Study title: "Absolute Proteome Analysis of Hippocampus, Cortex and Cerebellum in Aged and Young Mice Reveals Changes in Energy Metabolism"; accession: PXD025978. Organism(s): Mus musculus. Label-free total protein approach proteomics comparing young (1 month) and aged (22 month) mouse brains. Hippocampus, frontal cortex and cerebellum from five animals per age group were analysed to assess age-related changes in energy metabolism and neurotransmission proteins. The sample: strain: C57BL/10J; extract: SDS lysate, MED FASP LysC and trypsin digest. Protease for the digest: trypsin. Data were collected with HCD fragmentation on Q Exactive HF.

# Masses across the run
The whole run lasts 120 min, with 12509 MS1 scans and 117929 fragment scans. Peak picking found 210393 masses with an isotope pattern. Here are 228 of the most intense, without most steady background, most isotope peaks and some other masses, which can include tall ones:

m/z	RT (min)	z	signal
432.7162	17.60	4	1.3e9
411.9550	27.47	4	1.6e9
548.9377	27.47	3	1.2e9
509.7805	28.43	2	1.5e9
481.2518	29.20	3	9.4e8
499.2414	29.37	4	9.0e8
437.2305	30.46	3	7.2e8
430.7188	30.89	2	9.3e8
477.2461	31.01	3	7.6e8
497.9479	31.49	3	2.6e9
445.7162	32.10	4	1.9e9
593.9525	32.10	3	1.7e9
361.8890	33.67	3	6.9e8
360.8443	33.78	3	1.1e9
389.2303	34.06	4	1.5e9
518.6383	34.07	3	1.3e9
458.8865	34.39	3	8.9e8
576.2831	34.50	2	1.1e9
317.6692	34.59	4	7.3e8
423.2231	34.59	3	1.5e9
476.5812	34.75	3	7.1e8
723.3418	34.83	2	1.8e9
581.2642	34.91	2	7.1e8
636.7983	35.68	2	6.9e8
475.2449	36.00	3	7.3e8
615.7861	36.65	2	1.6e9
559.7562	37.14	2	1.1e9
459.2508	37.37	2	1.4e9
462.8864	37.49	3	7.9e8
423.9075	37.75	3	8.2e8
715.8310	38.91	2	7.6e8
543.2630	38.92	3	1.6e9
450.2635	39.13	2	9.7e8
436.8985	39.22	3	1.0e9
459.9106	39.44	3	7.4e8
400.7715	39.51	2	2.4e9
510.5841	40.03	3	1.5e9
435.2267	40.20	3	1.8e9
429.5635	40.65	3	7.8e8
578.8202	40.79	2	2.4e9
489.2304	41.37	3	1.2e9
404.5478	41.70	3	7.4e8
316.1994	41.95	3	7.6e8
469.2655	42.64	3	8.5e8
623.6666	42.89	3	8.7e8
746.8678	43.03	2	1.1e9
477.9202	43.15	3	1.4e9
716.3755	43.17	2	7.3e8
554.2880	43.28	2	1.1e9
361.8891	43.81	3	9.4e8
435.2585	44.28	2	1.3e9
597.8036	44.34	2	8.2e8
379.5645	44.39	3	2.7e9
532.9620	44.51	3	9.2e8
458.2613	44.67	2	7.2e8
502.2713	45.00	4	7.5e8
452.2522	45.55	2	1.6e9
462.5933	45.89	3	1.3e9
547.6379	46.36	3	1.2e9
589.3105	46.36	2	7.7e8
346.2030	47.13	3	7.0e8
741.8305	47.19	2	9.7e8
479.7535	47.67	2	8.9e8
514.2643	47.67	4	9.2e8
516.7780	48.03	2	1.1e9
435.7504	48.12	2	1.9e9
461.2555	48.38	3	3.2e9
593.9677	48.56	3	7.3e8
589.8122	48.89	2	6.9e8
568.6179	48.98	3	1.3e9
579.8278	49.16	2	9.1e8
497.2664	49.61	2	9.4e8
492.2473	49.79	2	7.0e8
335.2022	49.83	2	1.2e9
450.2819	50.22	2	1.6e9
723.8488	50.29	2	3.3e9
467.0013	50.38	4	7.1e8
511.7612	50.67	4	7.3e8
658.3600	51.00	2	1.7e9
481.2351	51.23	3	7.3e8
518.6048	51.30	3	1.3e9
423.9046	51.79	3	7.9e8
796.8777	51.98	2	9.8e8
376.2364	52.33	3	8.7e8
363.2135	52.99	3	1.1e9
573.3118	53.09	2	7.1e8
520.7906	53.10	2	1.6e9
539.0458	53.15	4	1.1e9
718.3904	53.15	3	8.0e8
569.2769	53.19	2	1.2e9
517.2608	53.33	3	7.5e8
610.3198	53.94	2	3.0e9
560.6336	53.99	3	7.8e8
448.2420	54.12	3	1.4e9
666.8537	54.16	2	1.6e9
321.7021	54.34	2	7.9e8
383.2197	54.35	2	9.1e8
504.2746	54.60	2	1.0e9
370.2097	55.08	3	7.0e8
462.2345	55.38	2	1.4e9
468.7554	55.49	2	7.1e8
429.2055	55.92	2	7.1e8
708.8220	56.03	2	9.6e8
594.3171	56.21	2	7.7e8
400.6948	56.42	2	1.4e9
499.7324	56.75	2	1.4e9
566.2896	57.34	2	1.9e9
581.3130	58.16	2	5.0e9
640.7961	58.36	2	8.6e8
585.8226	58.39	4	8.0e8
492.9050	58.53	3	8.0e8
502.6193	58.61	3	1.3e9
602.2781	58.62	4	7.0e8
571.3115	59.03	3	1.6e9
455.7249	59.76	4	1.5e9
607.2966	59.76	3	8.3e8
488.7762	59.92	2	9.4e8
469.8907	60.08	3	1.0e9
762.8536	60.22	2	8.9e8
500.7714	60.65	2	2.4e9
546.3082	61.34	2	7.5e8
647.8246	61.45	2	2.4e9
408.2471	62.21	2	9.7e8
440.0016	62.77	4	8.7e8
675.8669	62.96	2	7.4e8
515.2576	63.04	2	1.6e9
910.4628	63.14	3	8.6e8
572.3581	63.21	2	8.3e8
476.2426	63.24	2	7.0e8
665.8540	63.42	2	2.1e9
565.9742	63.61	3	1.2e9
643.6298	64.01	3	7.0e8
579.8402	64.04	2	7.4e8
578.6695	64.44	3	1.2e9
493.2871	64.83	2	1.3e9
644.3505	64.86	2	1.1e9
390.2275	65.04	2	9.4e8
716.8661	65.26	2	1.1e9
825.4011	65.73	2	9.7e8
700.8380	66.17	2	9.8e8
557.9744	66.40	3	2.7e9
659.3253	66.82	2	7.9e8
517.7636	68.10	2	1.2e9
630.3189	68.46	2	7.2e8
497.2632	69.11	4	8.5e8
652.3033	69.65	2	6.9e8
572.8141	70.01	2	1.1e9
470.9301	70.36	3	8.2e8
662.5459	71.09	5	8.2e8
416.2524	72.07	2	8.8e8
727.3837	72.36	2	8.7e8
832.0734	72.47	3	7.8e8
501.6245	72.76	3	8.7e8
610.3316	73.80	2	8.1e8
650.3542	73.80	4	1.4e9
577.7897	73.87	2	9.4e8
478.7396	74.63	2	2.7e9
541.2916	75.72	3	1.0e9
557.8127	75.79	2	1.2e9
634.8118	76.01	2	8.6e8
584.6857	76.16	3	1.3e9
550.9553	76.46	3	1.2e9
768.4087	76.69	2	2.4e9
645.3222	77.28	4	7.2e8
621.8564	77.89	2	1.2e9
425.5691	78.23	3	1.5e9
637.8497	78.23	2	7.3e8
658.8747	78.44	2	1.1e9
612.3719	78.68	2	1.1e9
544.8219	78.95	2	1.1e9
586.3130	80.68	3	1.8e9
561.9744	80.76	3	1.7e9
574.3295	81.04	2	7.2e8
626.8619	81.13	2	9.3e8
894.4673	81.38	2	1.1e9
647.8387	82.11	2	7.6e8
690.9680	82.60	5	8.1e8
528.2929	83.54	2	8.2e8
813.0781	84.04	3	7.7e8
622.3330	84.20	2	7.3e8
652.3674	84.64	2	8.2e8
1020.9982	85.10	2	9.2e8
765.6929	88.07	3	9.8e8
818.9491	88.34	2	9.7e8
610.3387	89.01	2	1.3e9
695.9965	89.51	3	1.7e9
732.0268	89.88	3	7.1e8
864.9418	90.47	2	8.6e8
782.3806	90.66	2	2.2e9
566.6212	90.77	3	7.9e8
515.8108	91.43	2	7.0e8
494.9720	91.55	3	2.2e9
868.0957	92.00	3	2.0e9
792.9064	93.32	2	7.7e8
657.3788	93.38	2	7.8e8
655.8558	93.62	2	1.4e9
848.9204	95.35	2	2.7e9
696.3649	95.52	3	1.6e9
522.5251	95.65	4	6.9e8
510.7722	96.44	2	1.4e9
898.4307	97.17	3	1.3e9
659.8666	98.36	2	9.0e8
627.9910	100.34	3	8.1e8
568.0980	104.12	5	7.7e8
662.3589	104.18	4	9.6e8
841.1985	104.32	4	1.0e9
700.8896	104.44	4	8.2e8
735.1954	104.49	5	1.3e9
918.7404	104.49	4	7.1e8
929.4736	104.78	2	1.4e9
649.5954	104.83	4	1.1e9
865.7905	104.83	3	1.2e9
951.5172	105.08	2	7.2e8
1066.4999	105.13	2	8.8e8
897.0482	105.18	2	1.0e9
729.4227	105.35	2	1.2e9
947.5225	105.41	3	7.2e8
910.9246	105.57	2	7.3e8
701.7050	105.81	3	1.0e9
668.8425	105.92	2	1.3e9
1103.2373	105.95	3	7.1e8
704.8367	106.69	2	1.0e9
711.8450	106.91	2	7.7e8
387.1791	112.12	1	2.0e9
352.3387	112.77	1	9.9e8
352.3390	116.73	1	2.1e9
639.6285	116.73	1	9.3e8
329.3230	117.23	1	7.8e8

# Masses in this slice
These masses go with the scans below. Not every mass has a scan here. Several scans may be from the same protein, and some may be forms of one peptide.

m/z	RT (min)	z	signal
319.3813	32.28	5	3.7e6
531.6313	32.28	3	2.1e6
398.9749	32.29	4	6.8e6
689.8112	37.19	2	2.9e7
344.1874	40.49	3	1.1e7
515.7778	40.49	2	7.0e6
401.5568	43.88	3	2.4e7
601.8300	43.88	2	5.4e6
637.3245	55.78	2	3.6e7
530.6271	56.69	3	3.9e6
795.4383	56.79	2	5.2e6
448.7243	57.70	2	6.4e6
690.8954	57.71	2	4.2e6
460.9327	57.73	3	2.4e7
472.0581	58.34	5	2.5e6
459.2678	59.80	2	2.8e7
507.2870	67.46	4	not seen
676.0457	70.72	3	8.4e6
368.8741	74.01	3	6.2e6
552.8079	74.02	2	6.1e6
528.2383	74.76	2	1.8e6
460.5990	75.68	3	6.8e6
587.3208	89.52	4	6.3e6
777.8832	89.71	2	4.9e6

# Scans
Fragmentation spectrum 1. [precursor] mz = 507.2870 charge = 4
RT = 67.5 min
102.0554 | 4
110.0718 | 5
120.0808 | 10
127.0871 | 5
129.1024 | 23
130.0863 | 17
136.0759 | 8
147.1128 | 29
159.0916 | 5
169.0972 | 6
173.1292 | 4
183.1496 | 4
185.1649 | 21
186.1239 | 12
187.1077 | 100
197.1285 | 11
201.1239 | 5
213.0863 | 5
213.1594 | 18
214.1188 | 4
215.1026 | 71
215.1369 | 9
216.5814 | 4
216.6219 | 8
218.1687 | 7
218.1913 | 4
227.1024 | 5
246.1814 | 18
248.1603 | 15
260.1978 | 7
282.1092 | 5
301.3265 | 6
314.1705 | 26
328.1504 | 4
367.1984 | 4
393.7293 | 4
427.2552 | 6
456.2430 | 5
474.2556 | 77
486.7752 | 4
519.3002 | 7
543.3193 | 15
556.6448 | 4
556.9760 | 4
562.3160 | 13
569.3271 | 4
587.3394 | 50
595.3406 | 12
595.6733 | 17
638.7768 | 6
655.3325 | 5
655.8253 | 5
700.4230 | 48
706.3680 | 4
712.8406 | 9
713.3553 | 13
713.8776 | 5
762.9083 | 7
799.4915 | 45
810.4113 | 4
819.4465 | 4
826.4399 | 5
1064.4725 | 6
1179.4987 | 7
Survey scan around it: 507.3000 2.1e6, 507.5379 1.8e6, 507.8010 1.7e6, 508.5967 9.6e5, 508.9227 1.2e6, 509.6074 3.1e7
Peptide: ELVERNSLLERENALLK
Probability correct: 0.99
Alternatives: none
Protein: TSC22 domain family protein 2 (Tsc22d2, E9Q7M2)
Ions assigned: {"y1": 147.11, "y2": 260.20, "y8++": 486.78, "y9++": 543.32, "y13+++": 519.30, "y14+++": 562.32, "y15+++": 595.34, "b5++": 314.17, "y1-H2O": 129.10, "y1-NH3": 130.09, "b7-H2O": 810.41, "a1": 102.06, "a2": 215.14, "y15+++ iso1": 595.67}
Likely co-fragmented peptide: DVVILPETK [z=2] - b2 215.10, y2 248.16, b4 427.26, y4 474.26, y5 587.34, y6 700.42, y7 799.49

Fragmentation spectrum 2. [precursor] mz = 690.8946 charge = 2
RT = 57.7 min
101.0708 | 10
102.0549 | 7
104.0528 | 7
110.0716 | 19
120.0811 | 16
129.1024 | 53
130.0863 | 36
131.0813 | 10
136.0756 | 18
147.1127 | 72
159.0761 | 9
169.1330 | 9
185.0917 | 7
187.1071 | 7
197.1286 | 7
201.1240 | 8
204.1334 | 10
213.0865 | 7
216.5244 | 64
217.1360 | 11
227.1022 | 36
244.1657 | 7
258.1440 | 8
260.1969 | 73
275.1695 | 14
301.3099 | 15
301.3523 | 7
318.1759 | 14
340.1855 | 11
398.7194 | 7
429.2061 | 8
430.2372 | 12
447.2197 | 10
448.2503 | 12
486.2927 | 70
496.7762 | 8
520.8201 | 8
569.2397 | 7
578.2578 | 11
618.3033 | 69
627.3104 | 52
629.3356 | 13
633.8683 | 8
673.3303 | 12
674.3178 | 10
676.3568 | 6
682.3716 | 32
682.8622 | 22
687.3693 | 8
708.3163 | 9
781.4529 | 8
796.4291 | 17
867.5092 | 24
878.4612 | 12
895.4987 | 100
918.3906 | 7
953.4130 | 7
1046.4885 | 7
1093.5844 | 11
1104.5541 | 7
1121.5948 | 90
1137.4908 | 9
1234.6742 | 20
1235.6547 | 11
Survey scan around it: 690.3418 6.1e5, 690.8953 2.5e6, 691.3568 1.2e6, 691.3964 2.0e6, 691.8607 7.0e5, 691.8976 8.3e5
Peptide: NPESRIVVPEIK
Probability correct: 0.98
Alternatives: none
Protein: Calcium/calmodulin-dependent protein kinase kinase 2 (Camkk2, Q8C078)
Ions assigned: {"y1": 147.11, "y2": 260.20, "y4": 486.29, "y9++": 520.82, "y11++": 633.87, "b7": 796.43, "b7++": 398.72, "b8": 895.50, "b8++": 448.25, "b9++": 496.78, "b10": 1121.59, "b11": 1234.67, "y1-H2O": 129.10, "y1-NH3": 130.09, "b8-NH3": 878.46, "b10-NH3": 1104.55, "a8": 867.51, "precursor-NH3++": 682.37, "internal-VP-CO": 169.13, "internal-VP": 197.13, "internal-PE": 227.10, "internal-PEI": 340.19, "immonium E": 102.05}

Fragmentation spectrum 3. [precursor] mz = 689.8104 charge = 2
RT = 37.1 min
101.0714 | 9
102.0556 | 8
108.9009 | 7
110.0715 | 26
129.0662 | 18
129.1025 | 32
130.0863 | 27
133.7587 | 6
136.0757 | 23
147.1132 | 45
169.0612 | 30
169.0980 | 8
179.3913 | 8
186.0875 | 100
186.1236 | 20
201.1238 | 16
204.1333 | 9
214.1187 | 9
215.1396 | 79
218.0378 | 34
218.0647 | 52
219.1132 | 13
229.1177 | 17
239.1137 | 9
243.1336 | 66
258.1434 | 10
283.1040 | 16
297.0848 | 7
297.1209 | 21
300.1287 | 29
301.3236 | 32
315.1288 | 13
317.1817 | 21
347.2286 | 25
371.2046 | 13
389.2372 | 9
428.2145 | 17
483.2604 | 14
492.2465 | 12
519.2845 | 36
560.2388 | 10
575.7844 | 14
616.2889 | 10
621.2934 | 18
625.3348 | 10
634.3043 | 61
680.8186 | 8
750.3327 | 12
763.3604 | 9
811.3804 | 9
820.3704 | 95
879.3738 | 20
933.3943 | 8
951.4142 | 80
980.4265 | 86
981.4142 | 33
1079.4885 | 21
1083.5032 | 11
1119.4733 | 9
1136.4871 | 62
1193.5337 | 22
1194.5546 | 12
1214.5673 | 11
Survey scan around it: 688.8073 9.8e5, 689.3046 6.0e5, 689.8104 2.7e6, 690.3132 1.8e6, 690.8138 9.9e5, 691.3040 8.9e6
Peptide: GQNVTEEECLEK
Probability correct: 0.99
Alternatives: none
Protein: Glycolipid transfer protein (Gltp, Q9JL62)
Ions assigned: {"y1": 147.11, "y3": 389.24, "y4": 492.25, "y5": 621.29, "y6": 750.33, "y7": 879.37, "y8": 980.43, "y9": 1079.49, "y10": 1193.53, "b2": 186.09, "b3": 300.13, "y1-H2O": 129.10, "y1-NH3": 130.09, "y2-H2O": 258.14, "b2-NH3": 169.06, "b3-NH3": 283.10, "immonium Q": 101.07, "immonium E": 102.06}

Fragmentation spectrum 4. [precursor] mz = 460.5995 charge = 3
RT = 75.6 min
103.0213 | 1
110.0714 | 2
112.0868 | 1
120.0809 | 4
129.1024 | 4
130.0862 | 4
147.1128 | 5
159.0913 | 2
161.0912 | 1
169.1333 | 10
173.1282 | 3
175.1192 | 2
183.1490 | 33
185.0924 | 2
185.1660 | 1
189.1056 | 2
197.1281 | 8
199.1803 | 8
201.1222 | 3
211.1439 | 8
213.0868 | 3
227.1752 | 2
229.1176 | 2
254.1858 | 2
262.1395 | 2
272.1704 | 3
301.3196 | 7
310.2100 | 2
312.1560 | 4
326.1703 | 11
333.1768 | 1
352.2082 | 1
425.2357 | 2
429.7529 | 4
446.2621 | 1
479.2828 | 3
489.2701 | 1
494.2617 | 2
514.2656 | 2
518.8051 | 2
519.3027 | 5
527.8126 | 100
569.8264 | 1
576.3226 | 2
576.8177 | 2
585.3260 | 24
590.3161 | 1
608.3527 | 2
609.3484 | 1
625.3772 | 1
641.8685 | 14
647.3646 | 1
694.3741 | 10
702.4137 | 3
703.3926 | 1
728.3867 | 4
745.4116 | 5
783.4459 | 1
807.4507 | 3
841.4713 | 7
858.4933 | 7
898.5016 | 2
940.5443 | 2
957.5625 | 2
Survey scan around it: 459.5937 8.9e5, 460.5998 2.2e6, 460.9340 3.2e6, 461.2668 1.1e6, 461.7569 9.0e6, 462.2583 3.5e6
Peptide: PLDPVLCTLRPR
Probability correct: 0.99
Alternatives: none
Protein: Cholesterol 24-hydroxylase (Cyp46a1, Q9WVK8)
Ions assigned: {"y1": 175.12, "y2": 272.17, "y6": 745.41, "y7": 858.49, "y7++": 429.75, "y8": 957.56, "y8++": 479.28, "y9++": 527.81, "y9+++": 352.21, "y10++": 585.33, "y11++": 641.87, "b2": 211.14, "b3": 326.17, "y5-NH3": 625.38, "y6-NH3": 728.39, "y7-NH3": 841.47, "y8-NH3": 940.54, "y9-H2O++": 518.81, "y9-NH3++": 519.30, "y10-H2O++": 576.32, "y10-NH3++": 576.82, "a2": 183.15, "internal-PV-CO": 169.13, "internal-DP-CO": 185.09, "internal-PV": 197.13, "internal-LD-CO": 201.12, "internal-DP": 213.09, "internal-LD": 229.12, "internal-PVL": 310.21, "internal-DPV": 312.16, "internal-LDPV": 425.24, "internal-PVLCT": 514.27, "immonium R-NH3": 112.09}

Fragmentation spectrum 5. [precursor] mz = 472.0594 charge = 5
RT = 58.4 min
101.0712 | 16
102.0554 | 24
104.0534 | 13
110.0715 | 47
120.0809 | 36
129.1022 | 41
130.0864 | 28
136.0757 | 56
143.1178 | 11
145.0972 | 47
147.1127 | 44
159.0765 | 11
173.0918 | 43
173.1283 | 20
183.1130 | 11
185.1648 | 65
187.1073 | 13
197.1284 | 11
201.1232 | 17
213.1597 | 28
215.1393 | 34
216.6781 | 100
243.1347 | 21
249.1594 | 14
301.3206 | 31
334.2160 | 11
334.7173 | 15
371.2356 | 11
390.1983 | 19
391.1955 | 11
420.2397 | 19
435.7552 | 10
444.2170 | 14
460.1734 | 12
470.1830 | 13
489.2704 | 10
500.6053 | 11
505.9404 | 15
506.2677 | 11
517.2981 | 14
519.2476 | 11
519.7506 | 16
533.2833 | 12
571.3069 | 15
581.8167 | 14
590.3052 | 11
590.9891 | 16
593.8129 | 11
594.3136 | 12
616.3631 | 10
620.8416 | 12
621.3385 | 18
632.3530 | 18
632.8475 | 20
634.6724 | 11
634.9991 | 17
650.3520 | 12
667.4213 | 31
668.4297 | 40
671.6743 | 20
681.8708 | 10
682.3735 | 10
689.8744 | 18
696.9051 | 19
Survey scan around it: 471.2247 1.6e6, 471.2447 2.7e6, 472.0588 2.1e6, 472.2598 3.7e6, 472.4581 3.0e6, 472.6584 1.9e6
Peptide: no reliable match

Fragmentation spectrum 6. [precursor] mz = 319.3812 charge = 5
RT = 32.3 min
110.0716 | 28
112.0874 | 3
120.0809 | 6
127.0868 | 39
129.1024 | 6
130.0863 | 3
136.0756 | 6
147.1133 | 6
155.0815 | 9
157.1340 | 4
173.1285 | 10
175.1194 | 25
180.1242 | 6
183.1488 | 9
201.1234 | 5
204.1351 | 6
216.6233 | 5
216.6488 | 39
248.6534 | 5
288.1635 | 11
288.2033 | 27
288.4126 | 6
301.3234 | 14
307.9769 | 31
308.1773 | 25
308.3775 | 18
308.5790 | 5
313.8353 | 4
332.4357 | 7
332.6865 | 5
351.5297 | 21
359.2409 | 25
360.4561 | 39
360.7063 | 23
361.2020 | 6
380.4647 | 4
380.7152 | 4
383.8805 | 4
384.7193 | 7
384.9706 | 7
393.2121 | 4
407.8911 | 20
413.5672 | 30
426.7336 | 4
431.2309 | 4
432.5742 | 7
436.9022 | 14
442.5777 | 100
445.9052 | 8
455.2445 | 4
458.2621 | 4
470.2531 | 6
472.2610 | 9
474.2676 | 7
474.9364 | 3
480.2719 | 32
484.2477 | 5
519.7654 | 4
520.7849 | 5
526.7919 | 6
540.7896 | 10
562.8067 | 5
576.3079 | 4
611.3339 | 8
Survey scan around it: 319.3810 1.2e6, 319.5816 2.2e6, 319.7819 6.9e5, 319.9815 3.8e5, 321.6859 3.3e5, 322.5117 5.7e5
Peptide: GPLSPRFRGEHALR
Probability correct: 0.99
Alternatives: none
Protein: NADH dehydrogenase [ubiquinone] iron-sulfur protein 8, mitochondrial (Ndufs8, Q8K3J1)
Ions assigned: {"y1": 175.12, "y2": 288.20, "y3": 359.24, "y3++": 180.12, "y4++": 248.65, "y10+++": 413.57, "y11+++": 442.58, "y12+++": 480.27, "y13^5": 307.98, "b2": 155.08, "y9-NH3++": 562.81, "y10-NH3++": 611.33, "a2": 127.09, "internal-LS-CO": 173.13, "internal-LS": 201.12, "immonium H": 110.07, "immonium R-NH3": 112.09, "immonium F": 120.08, "y13^5 iso1": 308.18, "y13^5 iso2": 308.38, "y13^5 iso3": 308.58}

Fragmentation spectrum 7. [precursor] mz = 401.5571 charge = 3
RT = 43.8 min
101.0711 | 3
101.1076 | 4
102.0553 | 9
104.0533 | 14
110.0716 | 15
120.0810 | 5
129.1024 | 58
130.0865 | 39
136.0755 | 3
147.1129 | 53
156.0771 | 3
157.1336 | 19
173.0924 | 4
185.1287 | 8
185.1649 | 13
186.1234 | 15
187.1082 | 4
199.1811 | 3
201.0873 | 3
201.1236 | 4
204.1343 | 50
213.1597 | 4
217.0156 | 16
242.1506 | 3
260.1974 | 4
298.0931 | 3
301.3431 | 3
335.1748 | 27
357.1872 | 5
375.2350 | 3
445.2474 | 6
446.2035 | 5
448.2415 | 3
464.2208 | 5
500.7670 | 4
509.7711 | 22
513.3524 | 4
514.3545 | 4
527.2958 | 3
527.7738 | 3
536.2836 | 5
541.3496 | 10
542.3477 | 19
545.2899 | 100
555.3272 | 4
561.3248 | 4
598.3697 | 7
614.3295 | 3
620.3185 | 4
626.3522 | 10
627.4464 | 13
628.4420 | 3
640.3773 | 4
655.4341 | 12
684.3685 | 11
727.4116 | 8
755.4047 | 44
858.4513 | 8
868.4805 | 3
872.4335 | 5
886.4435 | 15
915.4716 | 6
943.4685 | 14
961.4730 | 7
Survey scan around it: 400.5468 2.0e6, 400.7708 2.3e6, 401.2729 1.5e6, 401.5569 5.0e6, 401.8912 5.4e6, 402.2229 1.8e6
Peptide: IAERLGVEMGK
Probability correct: 0.99
Alternatives: none
Protein: Phosphoribosyl pyrophosphate synthase-associated protein 2 (Prpsap2, Q8R574)
Ions assigned: {"y1": 147.11, "y2": 204.13, "y3": 335.17, "y4": 464.22, "y8++": 445.25, "y9++": 509.77, "y10++": 545.29, "b2": 185.13, "b6": 640.38, "b8": 868.48, "y1-H2O": 129.10, "y1-NH3": 130.09, "y2-H2O": 186.12, "y2-NH3": 187.11, "y4-H2O": 446.20, "y9-H2O++": 500.77, "y10-H2O++": 536.28, "a2": 157.13, "internal-AE-CO": 173.09, "internal-AE": 201.09, "internal-AER": 357.19, "immonium K": 101.11, "immonium E": 102.06, "immonium M": 104.05}

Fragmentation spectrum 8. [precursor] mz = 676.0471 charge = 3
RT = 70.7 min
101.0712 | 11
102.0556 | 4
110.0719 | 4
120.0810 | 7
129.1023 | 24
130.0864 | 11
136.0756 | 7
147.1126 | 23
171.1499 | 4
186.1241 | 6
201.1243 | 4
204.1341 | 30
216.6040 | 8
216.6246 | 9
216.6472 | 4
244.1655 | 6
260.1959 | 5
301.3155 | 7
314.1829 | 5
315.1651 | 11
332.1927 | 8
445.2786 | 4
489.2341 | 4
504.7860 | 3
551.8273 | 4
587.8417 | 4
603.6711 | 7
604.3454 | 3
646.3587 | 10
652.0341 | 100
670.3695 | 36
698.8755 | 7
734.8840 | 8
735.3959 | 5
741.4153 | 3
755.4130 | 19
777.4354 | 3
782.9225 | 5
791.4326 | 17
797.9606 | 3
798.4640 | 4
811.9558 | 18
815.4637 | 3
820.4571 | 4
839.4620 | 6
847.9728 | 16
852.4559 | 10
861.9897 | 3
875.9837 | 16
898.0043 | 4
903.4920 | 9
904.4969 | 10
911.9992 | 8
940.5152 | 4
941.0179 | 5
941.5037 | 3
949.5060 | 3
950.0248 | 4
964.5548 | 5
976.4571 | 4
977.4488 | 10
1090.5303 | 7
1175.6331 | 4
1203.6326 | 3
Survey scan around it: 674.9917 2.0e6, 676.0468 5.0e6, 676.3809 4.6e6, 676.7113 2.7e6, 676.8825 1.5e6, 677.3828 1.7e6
Peptide: ELVERNSLLERENALLK
Probability correct: 0.90
Alternatives: none
Protein: TSC22 domain family protein 2 (Tsc22d2, E9Q7M2)
Ions assigned: {"y1": 147.11, "y2": 260.20, "b8": 941.50, "b11++": 670.37, "b12++": 734.88, "b16++": 940.52, "y1-H2O": 129.10, "y1-NH3": 130.09, "a1": 102.06, "b16++ iso1": 941.02}

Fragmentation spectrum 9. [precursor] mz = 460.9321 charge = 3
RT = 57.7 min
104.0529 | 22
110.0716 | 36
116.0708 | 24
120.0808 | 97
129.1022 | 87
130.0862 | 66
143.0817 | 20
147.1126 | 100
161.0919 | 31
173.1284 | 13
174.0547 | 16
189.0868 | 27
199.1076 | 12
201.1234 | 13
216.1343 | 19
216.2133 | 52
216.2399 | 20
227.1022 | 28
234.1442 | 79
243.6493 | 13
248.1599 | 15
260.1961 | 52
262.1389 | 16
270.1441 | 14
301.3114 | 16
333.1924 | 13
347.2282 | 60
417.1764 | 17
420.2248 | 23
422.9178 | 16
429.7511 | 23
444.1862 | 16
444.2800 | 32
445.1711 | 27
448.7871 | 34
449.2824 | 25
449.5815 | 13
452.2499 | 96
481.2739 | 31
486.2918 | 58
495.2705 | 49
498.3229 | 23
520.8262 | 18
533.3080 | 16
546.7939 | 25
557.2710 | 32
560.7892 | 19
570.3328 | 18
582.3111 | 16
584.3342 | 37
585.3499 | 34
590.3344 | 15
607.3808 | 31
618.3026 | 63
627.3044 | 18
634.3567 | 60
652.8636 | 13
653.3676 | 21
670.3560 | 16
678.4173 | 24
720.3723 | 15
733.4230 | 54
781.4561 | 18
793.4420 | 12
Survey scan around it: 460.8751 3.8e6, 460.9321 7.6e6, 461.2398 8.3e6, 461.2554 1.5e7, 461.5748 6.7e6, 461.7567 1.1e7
The same neutral mass as scan 2, at another charge and at about the same time. Shared peaks include scan 2's y1, y2, y4 and y9++.
Peptide: NPESRIVVPEIK
Probability correct: 0.90
Alternatives: none
Protein: Calcium/calmodulin-dependent protein kinase kinase 2 (Camkk2, Q8C078)
Ions assigned: {"y1": 147.11, "y2": 260.20, "y4": 486.29, "y4++": 243.65, "y9++": 520.83, "y11+++": 422.92, "y1-H2O": 129.10, "y1-NH3": 130.09}

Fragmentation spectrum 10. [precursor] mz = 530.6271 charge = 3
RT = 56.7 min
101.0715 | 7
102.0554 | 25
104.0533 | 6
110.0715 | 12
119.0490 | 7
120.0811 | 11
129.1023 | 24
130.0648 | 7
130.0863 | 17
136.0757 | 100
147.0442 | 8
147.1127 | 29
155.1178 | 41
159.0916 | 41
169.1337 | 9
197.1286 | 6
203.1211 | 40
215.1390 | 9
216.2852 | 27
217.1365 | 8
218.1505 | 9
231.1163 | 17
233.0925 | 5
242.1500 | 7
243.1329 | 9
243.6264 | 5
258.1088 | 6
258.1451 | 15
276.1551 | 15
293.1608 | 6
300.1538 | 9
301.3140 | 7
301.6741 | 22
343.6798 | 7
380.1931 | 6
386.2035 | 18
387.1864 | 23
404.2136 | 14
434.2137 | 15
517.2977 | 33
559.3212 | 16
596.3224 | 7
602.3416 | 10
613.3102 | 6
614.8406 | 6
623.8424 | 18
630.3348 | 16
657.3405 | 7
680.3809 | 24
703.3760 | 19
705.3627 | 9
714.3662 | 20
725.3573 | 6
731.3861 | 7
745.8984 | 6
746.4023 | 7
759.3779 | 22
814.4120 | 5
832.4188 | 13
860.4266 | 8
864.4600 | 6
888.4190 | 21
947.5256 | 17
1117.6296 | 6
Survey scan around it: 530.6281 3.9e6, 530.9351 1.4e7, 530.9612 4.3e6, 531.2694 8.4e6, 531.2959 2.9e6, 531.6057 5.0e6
Peptide: VMLEGISASRNTLAK
Probability correct: 0.99
Alternatives: none
Protein: Cholesterol 24-hydroxylase (Cyp46a1, Q9WVK8)
Ions assigned: {"y1": 147.11, "y2": 218.15, "y9": 947.53, "y11": 1117.63, "y11++": 559.32, "y12++": 623.84, "y13++": 680.38, "y14++": 745.90, "b2": 231.12, "b12++": 630.33, "y1-H2O": 129.10, "y1-NH3": 130.09, "y12-H2O++": 614.84, "a2": 203.12, "internal-GIS": 258.15, "internal-LEG": 300.15, "internal-EGIS": 387.19, "immonium E": 102.06, "immonium M": 104.05, "y14++ iso1": 746.40}
Likely co-fragmented peptide: YNRPVEEWLQEK [z=3] - y2 276.16, y3 404.21, b3 434.21, y4 517.30, y5 703.38, b6 759.38, y6 832.42, b7 888.42

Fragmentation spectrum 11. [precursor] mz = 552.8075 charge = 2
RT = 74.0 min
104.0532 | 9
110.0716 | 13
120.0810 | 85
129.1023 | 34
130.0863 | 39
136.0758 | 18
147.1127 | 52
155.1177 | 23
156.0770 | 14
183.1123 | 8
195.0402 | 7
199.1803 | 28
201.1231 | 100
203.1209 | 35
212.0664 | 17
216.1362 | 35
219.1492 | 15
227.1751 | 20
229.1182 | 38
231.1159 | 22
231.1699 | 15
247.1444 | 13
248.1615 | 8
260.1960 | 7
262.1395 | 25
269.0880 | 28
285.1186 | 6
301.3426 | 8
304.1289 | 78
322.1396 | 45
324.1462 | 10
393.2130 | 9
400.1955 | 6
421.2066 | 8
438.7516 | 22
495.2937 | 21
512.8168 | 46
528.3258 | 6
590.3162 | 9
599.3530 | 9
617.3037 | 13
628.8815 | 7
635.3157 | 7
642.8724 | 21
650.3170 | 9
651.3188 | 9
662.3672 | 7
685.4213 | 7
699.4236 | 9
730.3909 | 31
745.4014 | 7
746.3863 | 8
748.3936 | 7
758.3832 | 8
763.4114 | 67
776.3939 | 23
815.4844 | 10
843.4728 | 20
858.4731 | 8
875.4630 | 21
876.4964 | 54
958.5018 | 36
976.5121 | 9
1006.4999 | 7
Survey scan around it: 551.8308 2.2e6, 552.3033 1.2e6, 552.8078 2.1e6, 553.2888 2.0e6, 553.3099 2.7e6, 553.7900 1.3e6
Peptide: DLITRMLDK
Probability correct: 0.99
Alternatives: none
Protein: Calcium/calmodulin-dependent protein kinase kinase 2 (Camkk2, Q8C078)
Ions assigned: {"y1": 147.11, "y2": 262.14, "y5": 662.37, "y6": 763.41, "y7": 876.50, "y7++": 438.75, "y8++": 495.29, "b2": 229.12, "b5": 599.35, "b6": 730.39, "b7": 843.47, "b8": 958.50, "y1-H2O": 129.10, "y1-NH3": 130.09, "y6-H2O": 745.40, "y6-NH3": 746.39, "a2": 201.12, "a7": 815.48, "immonium M": 104.05}

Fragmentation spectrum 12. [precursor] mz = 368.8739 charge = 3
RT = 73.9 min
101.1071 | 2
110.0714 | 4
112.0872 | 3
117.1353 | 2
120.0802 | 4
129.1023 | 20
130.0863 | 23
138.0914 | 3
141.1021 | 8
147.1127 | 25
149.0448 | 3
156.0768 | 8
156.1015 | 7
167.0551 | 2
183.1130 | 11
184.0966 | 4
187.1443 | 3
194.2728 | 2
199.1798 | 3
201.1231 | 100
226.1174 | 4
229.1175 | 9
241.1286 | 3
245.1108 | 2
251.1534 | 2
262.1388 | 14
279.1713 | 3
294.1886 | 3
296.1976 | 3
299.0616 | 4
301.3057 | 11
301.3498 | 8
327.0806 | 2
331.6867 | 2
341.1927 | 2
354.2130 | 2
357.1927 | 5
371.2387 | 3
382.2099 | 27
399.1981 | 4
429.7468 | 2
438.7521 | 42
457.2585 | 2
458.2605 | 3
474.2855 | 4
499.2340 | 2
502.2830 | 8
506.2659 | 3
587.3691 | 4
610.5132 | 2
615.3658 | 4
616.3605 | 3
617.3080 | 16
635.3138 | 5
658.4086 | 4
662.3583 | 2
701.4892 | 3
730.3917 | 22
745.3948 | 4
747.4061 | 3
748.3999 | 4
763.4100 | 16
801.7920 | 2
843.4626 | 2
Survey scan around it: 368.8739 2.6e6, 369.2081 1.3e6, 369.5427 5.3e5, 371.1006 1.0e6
Same neutral mass as scan 11, at another charge and at about the same time. Shared peaks include that scan's b2, b6, b7, y1, y2, y5, y6 and y7++.
Peptide: DLITRMLDK
Probability correct: 0.99
Alternatives: none
Protein: Calcium/calmodulin-dependent protein kinase kinase 2 (Camkk2, Q8C078)
Ions assigned: {"y1": 147.11, "y2": 262.14, "y4": 506.27, "y5": 662.36, "y5++": 331.69, "y6": 763.41, "y6++": 382.21, "y7++": 438.75, "b2": 229.12, "b6": 730.39, "b7": 843.46, "y1-H2O": 129.10, "y1-NH3": 130.09, "y2-NH3": 245.11, "y6-H2O": 745.39, "y7-H2O++": 429.75, "a2": 201.12, "internal-ITR": 371.24, "internal-ITRM": 502.28, "immonium K": 101.11, "immonium R-NH3": 112.09}

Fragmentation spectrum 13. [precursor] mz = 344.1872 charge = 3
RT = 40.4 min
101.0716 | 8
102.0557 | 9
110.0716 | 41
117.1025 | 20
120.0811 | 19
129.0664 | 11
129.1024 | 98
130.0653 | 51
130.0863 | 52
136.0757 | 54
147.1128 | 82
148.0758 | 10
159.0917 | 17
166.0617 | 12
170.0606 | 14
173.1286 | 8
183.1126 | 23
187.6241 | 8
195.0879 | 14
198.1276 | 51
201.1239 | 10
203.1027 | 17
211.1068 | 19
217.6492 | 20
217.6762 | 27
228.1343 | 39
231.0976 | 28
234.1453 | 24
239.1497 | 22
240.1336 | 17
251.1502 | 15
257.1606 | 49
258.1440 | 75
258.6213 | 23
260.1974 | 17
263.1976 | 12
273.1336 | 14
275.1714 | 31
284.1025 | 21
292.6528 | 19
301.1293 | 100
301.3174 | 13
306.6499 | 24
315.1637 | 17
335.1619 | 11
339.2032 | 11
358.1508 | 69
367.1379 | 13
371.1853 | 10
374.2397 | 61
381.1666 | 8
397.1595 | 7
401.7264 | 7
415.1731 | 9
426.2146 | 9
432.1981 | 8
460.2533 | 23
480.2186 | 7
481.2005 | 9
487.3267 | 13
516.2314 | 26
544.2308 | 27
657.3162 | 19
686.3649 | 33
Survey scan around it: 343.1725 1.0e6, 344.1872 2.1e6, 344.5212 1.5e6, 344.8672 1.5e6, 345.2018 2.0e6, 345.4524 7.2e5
Peptide: YHGWLVQK
Probability correct: 0.99
Alternatives: none
Protein: Glycolipid transfer protein (Gltp, Q9JL62)
Ions assigned: {"y1": 147.11, "y2": 275.17, "y3": 374.24, "y3++": 187.62, "y4": 487.33, "b2": 301.13, "b3": 358.15, "b4": 544.23, "b5": 657.32, "y1-H2O": 129.10, "y1-NH3": 130.09, "y2-H2O": 257.16, "y2-NH3": 258.14, "a2": 273.13, "a4": 516.23, "internal-HG": 195.09, "internal-VQ": 228.13, "internal-HGW": 381.17, "immonium Q": 101.07, "immonium H": 110.07, "immonium Y": 136.08, "immonium W": 159.09}

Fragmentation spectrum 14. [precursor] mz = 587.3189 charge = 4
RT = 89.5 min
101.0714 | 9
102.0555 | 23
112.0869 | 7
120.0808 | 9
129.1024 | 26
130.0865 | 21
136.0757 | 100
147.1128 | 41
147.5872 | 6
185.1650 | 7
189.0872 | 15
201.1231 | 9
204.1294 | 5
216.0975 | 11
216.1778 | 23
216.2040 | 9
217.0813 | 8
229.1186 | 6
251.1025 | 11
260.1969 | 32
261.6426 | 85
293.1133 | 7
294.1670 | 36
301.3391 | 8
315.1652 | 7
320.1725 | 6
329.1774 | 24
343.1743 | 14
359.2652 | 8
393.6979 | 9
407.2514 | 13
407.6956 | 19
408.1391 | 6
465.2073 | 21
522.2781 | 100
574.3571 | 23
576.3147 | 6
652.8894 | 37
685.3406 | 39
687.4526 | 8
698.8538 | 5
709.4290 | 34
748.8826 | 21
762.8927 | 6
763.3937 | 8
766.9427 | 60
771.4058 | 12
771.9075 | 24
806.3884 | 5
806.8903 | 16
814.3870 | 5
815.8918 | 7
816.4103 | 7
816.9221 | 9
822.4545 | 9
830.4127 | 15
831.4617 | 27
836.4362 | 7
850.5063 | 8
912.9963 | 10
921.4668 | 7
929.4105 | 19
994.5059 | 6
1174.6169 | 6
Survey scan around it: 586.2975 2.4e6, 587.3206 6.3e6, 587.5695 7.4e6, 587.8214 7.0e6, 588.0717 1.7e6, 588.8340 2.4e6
Peptide: RHLDYEDLGRLQYLSQVLK
Probability correct: 0.99
Alternatives: none
Protein: Cholesterol 24-hydroxylase (Cyp46a1, Q9WVK8)
Ions assigned: {"y1": 147.11, "y2": 260.20, "y3": 359.27, "y5": 574.36, "y7": 850.51, "y11++": 652.89, "y12++": 709.43, "y13++": 766.94, "y14++": 831.46, "y15++": 913.00, "b2": 294.17, "b2++": 147.59, "b3": 407.25, "b3++": 204.13, "b4": 522.28, "b4++": 261.64, "b5": 685.34, "b5++": 343.17, "b5+++": 229.12, "b6": 814.39, "b6++": 407.70, "b7": 929.41, "b7++": 465.21, "b12++": 748.88, "b13++": 830.41, "b16++": 994.51, "y1-H2O": 129.10, "y1-NH3": 130.09, "y14-H2O++": 822.45, "b15-H2O++": 921.47, "internal-LS": 201.12, "internal-SQ": 216.10, "internal-YE": 293.11, "internal-SQV": 315.17, "internal-DYE": 408.14, "immonium Q": 101.07, "immonium E": 102.06, "immonium R-NH3": 112.09, "immonium Y": 136.08}

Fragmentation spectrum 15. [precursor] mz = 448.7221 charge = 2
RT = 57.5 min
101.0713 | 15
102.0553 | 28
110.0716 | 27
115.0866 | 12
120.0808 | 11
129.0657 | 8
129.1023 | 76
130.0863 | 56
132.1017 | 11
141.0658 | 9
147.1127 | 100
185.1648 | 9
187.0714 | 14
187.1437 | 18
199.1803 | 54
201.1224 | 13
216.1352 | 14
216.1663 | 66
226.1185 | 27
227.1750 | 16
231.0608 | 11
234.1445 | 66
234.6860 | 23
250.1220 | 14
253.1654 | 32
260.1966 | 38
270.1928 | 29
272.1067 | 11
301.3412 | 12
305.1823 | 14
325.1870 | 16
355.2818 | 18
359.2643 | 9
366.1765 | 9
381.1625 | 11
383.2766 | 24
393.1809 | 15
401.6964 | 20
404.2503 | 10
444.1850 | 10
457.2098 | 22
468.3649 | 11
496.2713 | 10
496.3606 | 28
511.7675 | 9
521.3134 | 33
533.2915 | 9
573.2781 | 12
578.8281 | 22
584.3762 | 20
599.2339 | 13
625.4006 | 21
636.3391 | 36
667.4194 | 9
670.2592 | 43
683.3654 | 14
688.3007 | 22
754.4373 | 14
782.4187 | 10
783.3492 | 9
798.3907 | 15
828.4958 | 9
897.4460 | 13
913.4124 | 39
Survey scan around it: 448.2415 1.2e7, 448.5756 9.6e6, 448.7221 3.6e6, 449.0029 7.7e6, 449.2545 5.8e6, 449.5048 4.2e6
Peptide: LLASMMCK
Probability correct: 0.99
Alternatives: none
Protein: Phosphoribosyl pyrophosphate synthase-associated protein 2 (Prpsap2, Q8R574)
Ions assigned: {"y1": 147.11, "y2": 250.12, "y3": 381.16, "y5": 599.23, "y7": 783.35, "b2": 227.18, "y1-H2O": 129.10, "y1-NH3": 130.09, "a2": 199.18}
Likely co-fragmented peptide: IRLLEEQLQHEVASK [z=4] - y2 234.14, b2 270.19, y3 305.18, b3 383.28, y4 404.25, b4 496.36, y5 533.29, b5 625.40

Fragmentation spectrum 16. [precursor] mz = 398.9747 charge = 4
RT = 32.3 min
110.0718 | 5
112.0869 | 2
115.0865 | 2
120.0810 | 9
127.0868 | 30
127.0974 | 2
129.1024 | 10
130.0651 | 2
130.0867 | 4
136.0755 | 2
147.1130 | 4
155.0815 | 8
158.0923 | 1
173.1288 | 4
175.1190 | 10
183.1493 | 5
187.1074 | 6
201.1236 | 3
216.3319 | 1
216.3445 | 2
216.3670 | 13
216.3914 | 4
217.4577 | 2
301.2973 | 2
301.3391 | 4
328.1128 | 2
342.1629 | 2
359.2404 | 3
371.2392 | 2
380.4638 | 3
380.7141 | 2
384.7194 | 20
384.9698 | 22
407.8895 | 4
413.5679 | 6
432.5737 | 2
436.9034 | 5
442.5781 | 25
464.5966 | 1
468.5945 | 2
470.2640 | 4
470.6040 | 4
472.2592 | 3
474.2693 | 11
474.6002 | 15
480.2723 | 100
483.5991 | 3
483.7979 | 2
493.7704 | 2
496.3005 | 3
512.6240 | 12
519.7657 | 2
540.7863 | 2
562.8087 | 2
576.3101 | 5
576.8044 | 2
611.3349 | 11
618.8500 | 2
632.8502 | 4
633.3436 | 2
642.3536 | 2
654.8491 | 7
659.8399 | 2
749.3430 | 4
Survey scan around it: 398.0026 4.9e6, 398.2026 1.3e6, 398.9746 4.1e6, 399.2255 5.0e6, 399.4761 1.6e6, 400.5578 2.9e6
Same neutral mass as scan 6, in a different charge state and at about the same time. Recurring here: that scan's b2, y1, y3, y10+++, y11+++ and y12+++.
Peptide: GPLSPRFRGEHALR
Probability correct: 0.99
Alternatives: none
Protein: NADH dehydrogenase [ubiquinone] iron-sulfur protein 8, mitochondrial (Ndufs8, Q8K3J1)
Ions assigned: {"y1": 175.12, "y3": 359.24, "y4": 496.30, "y10+++": 413.57, "y11+++": 442.58, "y12+++": 480.27, "y13+++": 512.62, "y13++++": 384.72, "b2": 155.08, "y1-NH3": 158.09, "y9-NH3++": 562.81, "y10-NH3++": 611.33, "y11-NH3++": 654.85, "b10-NH3++": 540.79, "a2": 127.09, "internal-LS-CO": 173.13, "internal-LS": 201.12, "immonium H": 110.07, "immonium R-NH3": 112.09, "immonium F": 120.08, "y13++++ iso1": 384.97}

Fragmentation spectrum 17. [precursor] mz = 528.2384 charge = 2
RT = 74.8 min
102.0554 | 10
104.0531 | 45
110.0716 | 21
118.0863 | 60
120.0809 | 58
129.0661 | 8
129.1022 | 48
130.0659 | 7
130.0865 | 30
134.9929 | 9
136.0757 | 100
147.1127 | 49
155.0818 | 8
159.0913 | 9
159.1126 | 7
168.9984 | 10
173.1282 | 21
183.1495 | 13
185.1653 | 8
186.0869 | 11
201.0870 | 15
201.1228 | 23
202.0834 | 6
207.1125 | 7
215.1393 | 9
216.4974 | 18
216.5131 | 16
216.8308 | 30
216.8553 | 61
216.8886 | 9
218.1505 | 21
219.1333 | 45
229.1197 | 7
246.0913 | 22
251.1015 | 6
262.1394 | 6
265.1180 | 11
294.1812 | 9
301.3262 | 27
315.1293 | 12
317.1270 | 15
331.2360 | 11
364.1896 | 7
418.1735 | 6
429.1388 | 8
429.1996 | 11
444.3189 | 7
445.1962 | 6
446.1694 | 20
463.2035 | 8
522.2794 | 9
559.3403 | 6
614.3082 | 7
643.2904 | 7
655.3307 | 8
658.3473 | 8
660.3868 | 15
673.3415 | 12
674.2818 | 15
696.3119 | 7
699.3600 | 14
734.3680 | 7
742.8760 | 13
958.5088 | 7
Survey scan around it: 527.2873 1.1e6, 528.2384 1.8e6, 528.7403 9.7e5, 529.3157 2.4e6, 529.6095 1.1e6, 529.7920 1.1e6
Peptide: MNAELDYTV
Probability correct: 0.99
Alternatives: none
Protein: Glycolipid transfer protein (Gltp, Q9JL62)
Ions assigned: {"y1": 118.09, "y2": 219.13, "b2": 246.09, "b3": 317.13, "b4": 446.17, "b6": 674.28, "y2-H2O": 201.12, "y3-H2O": 364.19, "b4-NH3": 429.14, "a4": 418.17, "internal-NAE": 315.13, "internal-AELD": 429.20, "immonium E": 102.06, "immonium M": 104.05, "immonium Y": 136.08}

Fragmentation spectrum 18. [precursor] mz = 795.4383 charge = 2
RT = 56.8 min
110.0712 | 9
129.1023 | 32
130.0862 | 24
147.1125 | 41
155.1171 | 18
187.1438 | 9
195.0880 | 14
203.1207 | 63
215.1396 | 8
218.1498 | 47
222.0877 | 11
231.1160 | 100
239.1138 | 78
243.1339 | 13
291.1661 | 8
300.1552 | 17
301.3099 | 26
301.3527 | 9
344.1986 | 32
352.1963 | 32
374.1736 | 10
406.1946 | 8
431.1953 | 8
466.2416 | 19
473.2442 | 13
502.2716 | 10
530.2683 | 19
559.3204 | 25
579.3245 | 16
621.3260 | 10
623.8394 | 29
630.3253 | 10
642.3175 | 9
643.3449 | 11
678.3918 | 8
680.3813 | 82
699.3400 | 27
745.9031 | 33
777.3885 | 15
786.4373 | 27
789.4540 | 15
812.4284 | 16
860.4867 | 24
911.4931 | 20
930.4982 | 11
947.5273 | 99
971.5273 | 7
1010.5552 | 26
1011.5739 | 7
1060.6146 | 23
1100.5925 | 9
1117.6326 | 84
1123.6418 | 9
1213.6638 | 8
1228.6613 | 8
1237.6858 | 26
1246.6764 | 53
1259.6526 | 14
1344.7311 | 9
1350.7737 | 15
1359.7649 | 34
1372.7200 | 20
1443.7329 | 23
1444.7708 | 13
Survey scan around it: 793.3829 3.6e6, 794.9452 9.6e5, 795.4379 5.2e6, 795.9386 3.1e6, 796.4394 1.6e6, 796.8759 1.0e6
The same neutral mass as scan 10, in a different charge state and at about the same time. The peaks in common include scan 10's y1, y2, y9, y11, y11++, y12++, y13++ and y14++.
Peptide: VMLEGISASRNTLAK
Probability correct: 0.99
Alternatives: none
Protein: Cholesterol 24-hydroxylase (Cyp46a1, Q9WVK8)
Ions assigned: {"y1": 147.11, "y2": 218.15, "y7": 789.45, "y8": 860.49, "y9": 947.53, "y10": 1060.61, "y11": 1117.63, "y11++": 559.32, "y12": 1246.68, "y12++": 623.84, "y13": 1359.76, "y13++": 680.38, "y14++": 745.90, "b2": 231.12, "b3": 344.20, "b4": 473.24, "b5": 530.27, "b6": 643.34, "b12": 1259.65, "b12++": 630.33, "b13": 1372.72, "y1-H2O": 129.10, "y1-NH3": 130.09, "y9-NH3": 930.50, "y11-NH3": 1100.59, "y12-H2O": 1228.66, "b12-H2O++": 621.33, "a2": 203.12, "a5": 502.27, "a13": 1344.73, "precursor-H2O++": 786.44, "internal-TL-CO": 187.14, "internal-TL": 215.14, "internal-LE": 243.13, "internal-LEG": 300.16, "internal-MLE": 374.17, "internal-MLEG": 431.20}

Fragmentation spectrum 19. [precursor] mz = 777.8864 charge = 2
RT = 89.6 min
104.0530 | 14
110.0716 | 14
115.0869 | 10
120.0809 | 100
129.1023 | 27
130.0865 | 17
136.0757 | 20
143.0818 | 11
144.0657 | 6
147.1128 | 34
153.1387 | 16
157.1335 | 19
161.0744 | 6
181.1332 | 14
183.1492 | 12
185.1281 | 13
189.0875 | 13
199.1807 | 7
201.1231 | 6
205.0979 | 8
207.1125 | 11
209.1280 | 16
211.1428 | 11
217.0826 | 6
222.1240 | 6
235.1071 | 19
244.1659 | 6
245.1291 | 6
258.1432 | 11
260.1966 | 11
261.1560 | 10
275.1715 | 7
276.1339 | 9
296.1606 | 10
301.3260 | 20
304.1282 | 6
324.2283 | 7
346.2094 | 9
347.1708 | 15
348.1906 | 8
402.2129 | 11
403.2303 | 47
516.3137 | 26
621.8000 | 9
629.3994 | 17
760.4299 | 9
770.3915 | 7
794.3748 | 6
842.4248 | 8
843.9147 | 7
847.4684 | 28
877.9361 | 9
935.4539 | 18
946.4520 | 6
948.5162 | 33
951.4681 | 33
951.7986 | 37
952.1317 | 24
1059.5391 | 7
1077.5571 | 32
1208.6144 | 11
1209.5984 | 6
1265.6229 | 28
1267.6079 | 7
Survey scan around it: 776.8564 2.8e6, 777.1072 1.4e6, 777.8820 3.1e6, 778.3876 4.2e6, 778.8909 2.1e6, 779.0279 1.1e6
Peptide: AAFGMETSMLLGAQK
Probability correct: 0.99
Alternatives: none
Protein: Cholesterol 24-hydroxylase (Cyp46a1, Q9WVK8)
Ions assigned: {"y1": 147.11, "y2": 275.17, "y3": 346.21, "y4": 403.23, "y5": 516.31, "y6": 629.40, "y7": 760.43, "y8": 847.47, "y9": 948.52, "y10": 1077.56, "y11": 1208.61, "y12": 1265.62, "b2": 143.08, "b4": 347.17, "y1-H2O": 129.10, "y1-NH3": 130.09, "y2-NH3": 258.14, "y10-H2O": 1059.54, "a2": 115.09, "internal-TS": 189.09, "internal-FG": 205.10, "internal-AFG": 276.13, "immonium M": 104.05, "immonium F": 120.08}

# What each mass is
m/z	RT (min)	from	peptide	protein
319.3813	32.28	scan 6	GPLSPRFRGEHALR	Ndufs8
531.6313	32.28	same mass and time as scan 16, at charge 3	GPLSPRFRGEHALR	Ndufs8
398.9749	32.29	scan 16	GPLSPRFRGEHALR	Ndufs8
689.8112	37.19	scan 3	GQNVTEEECLEK	Gltp
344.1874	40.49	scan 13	YHGWLVQK	Gltp
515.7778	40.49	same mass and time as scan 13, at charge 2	YHGWLVQK	Gltp
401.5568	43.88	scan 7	IAERLGVEMGK	Prpsap2
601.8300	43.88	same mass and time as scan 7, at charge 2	IAERLGVEMGK	Prpsap2
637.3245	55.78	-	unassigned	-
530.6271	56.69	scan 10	VMLEGISASRNTLAK	Cyp46a1
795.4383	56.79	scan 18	VMLEGISASRNTLAK	Cyp46a1
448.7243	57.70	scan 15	LLASMMCK	Prpsap2
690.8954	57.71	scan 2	NPESRIVVPEIK	Camkk2
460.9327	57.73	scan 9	NPESRIVVPEIK	Camkk2
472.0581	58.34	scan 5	unassigned	-
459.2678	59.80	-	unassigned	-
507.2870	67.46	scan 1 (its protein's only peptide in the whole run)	ELVERNSLLERENALLK	Tsc22d2 (rests on one peptide)
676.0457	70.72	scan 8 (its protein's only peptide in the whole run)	ELVERNSLLERENALLK	Tsc22d2 (rests on one peptide)
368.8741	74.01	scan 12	DLITRMLDK	Camkk2
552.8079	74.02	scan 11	DLITRMLDK	Camkk2
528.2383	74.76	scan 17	MNAELDYTV	Gltp
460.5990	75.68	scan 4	PLDPVLCTLRPR	Cyp46a1
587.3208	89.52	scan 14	RHLDYEDLGRLQYLSQVLK	Cyp46a1
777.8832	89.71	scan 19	AAFGMETSMLLGAQK	Cyp46a1

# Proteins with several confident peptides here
- Scans 2, 9, 11 and 12: 2 peptides of Calcium/calmodulin-dependent protein kinase kinase 2 (Camkk2, Q8C078). These scans cover residues 421-441 of its 588 residues.
- Scans 3, 13 and 17: 3 peptides of Glycolipid transfer protein (Gltp, Q9JL62). These scans cover residues 139-146, 168-179 and 201-209 of its 209 residues.
- Scans 4, 10, 14, 18 and 19: 4 peptides of Cholesterol 24-hydroxylase (Cyp46a1, Q9WVK8). These scans cover residues 195-209, 217-231, 340-358 and 478-489 of its 500 residues.
- Scans 7 and 15: 2 peptides of Phosphoribosyl pyrophosphate synthase-associated protein 2 (Prpsap2, Q8R574). These scans cover residues 38-48 and 129-136 of its 369 residues.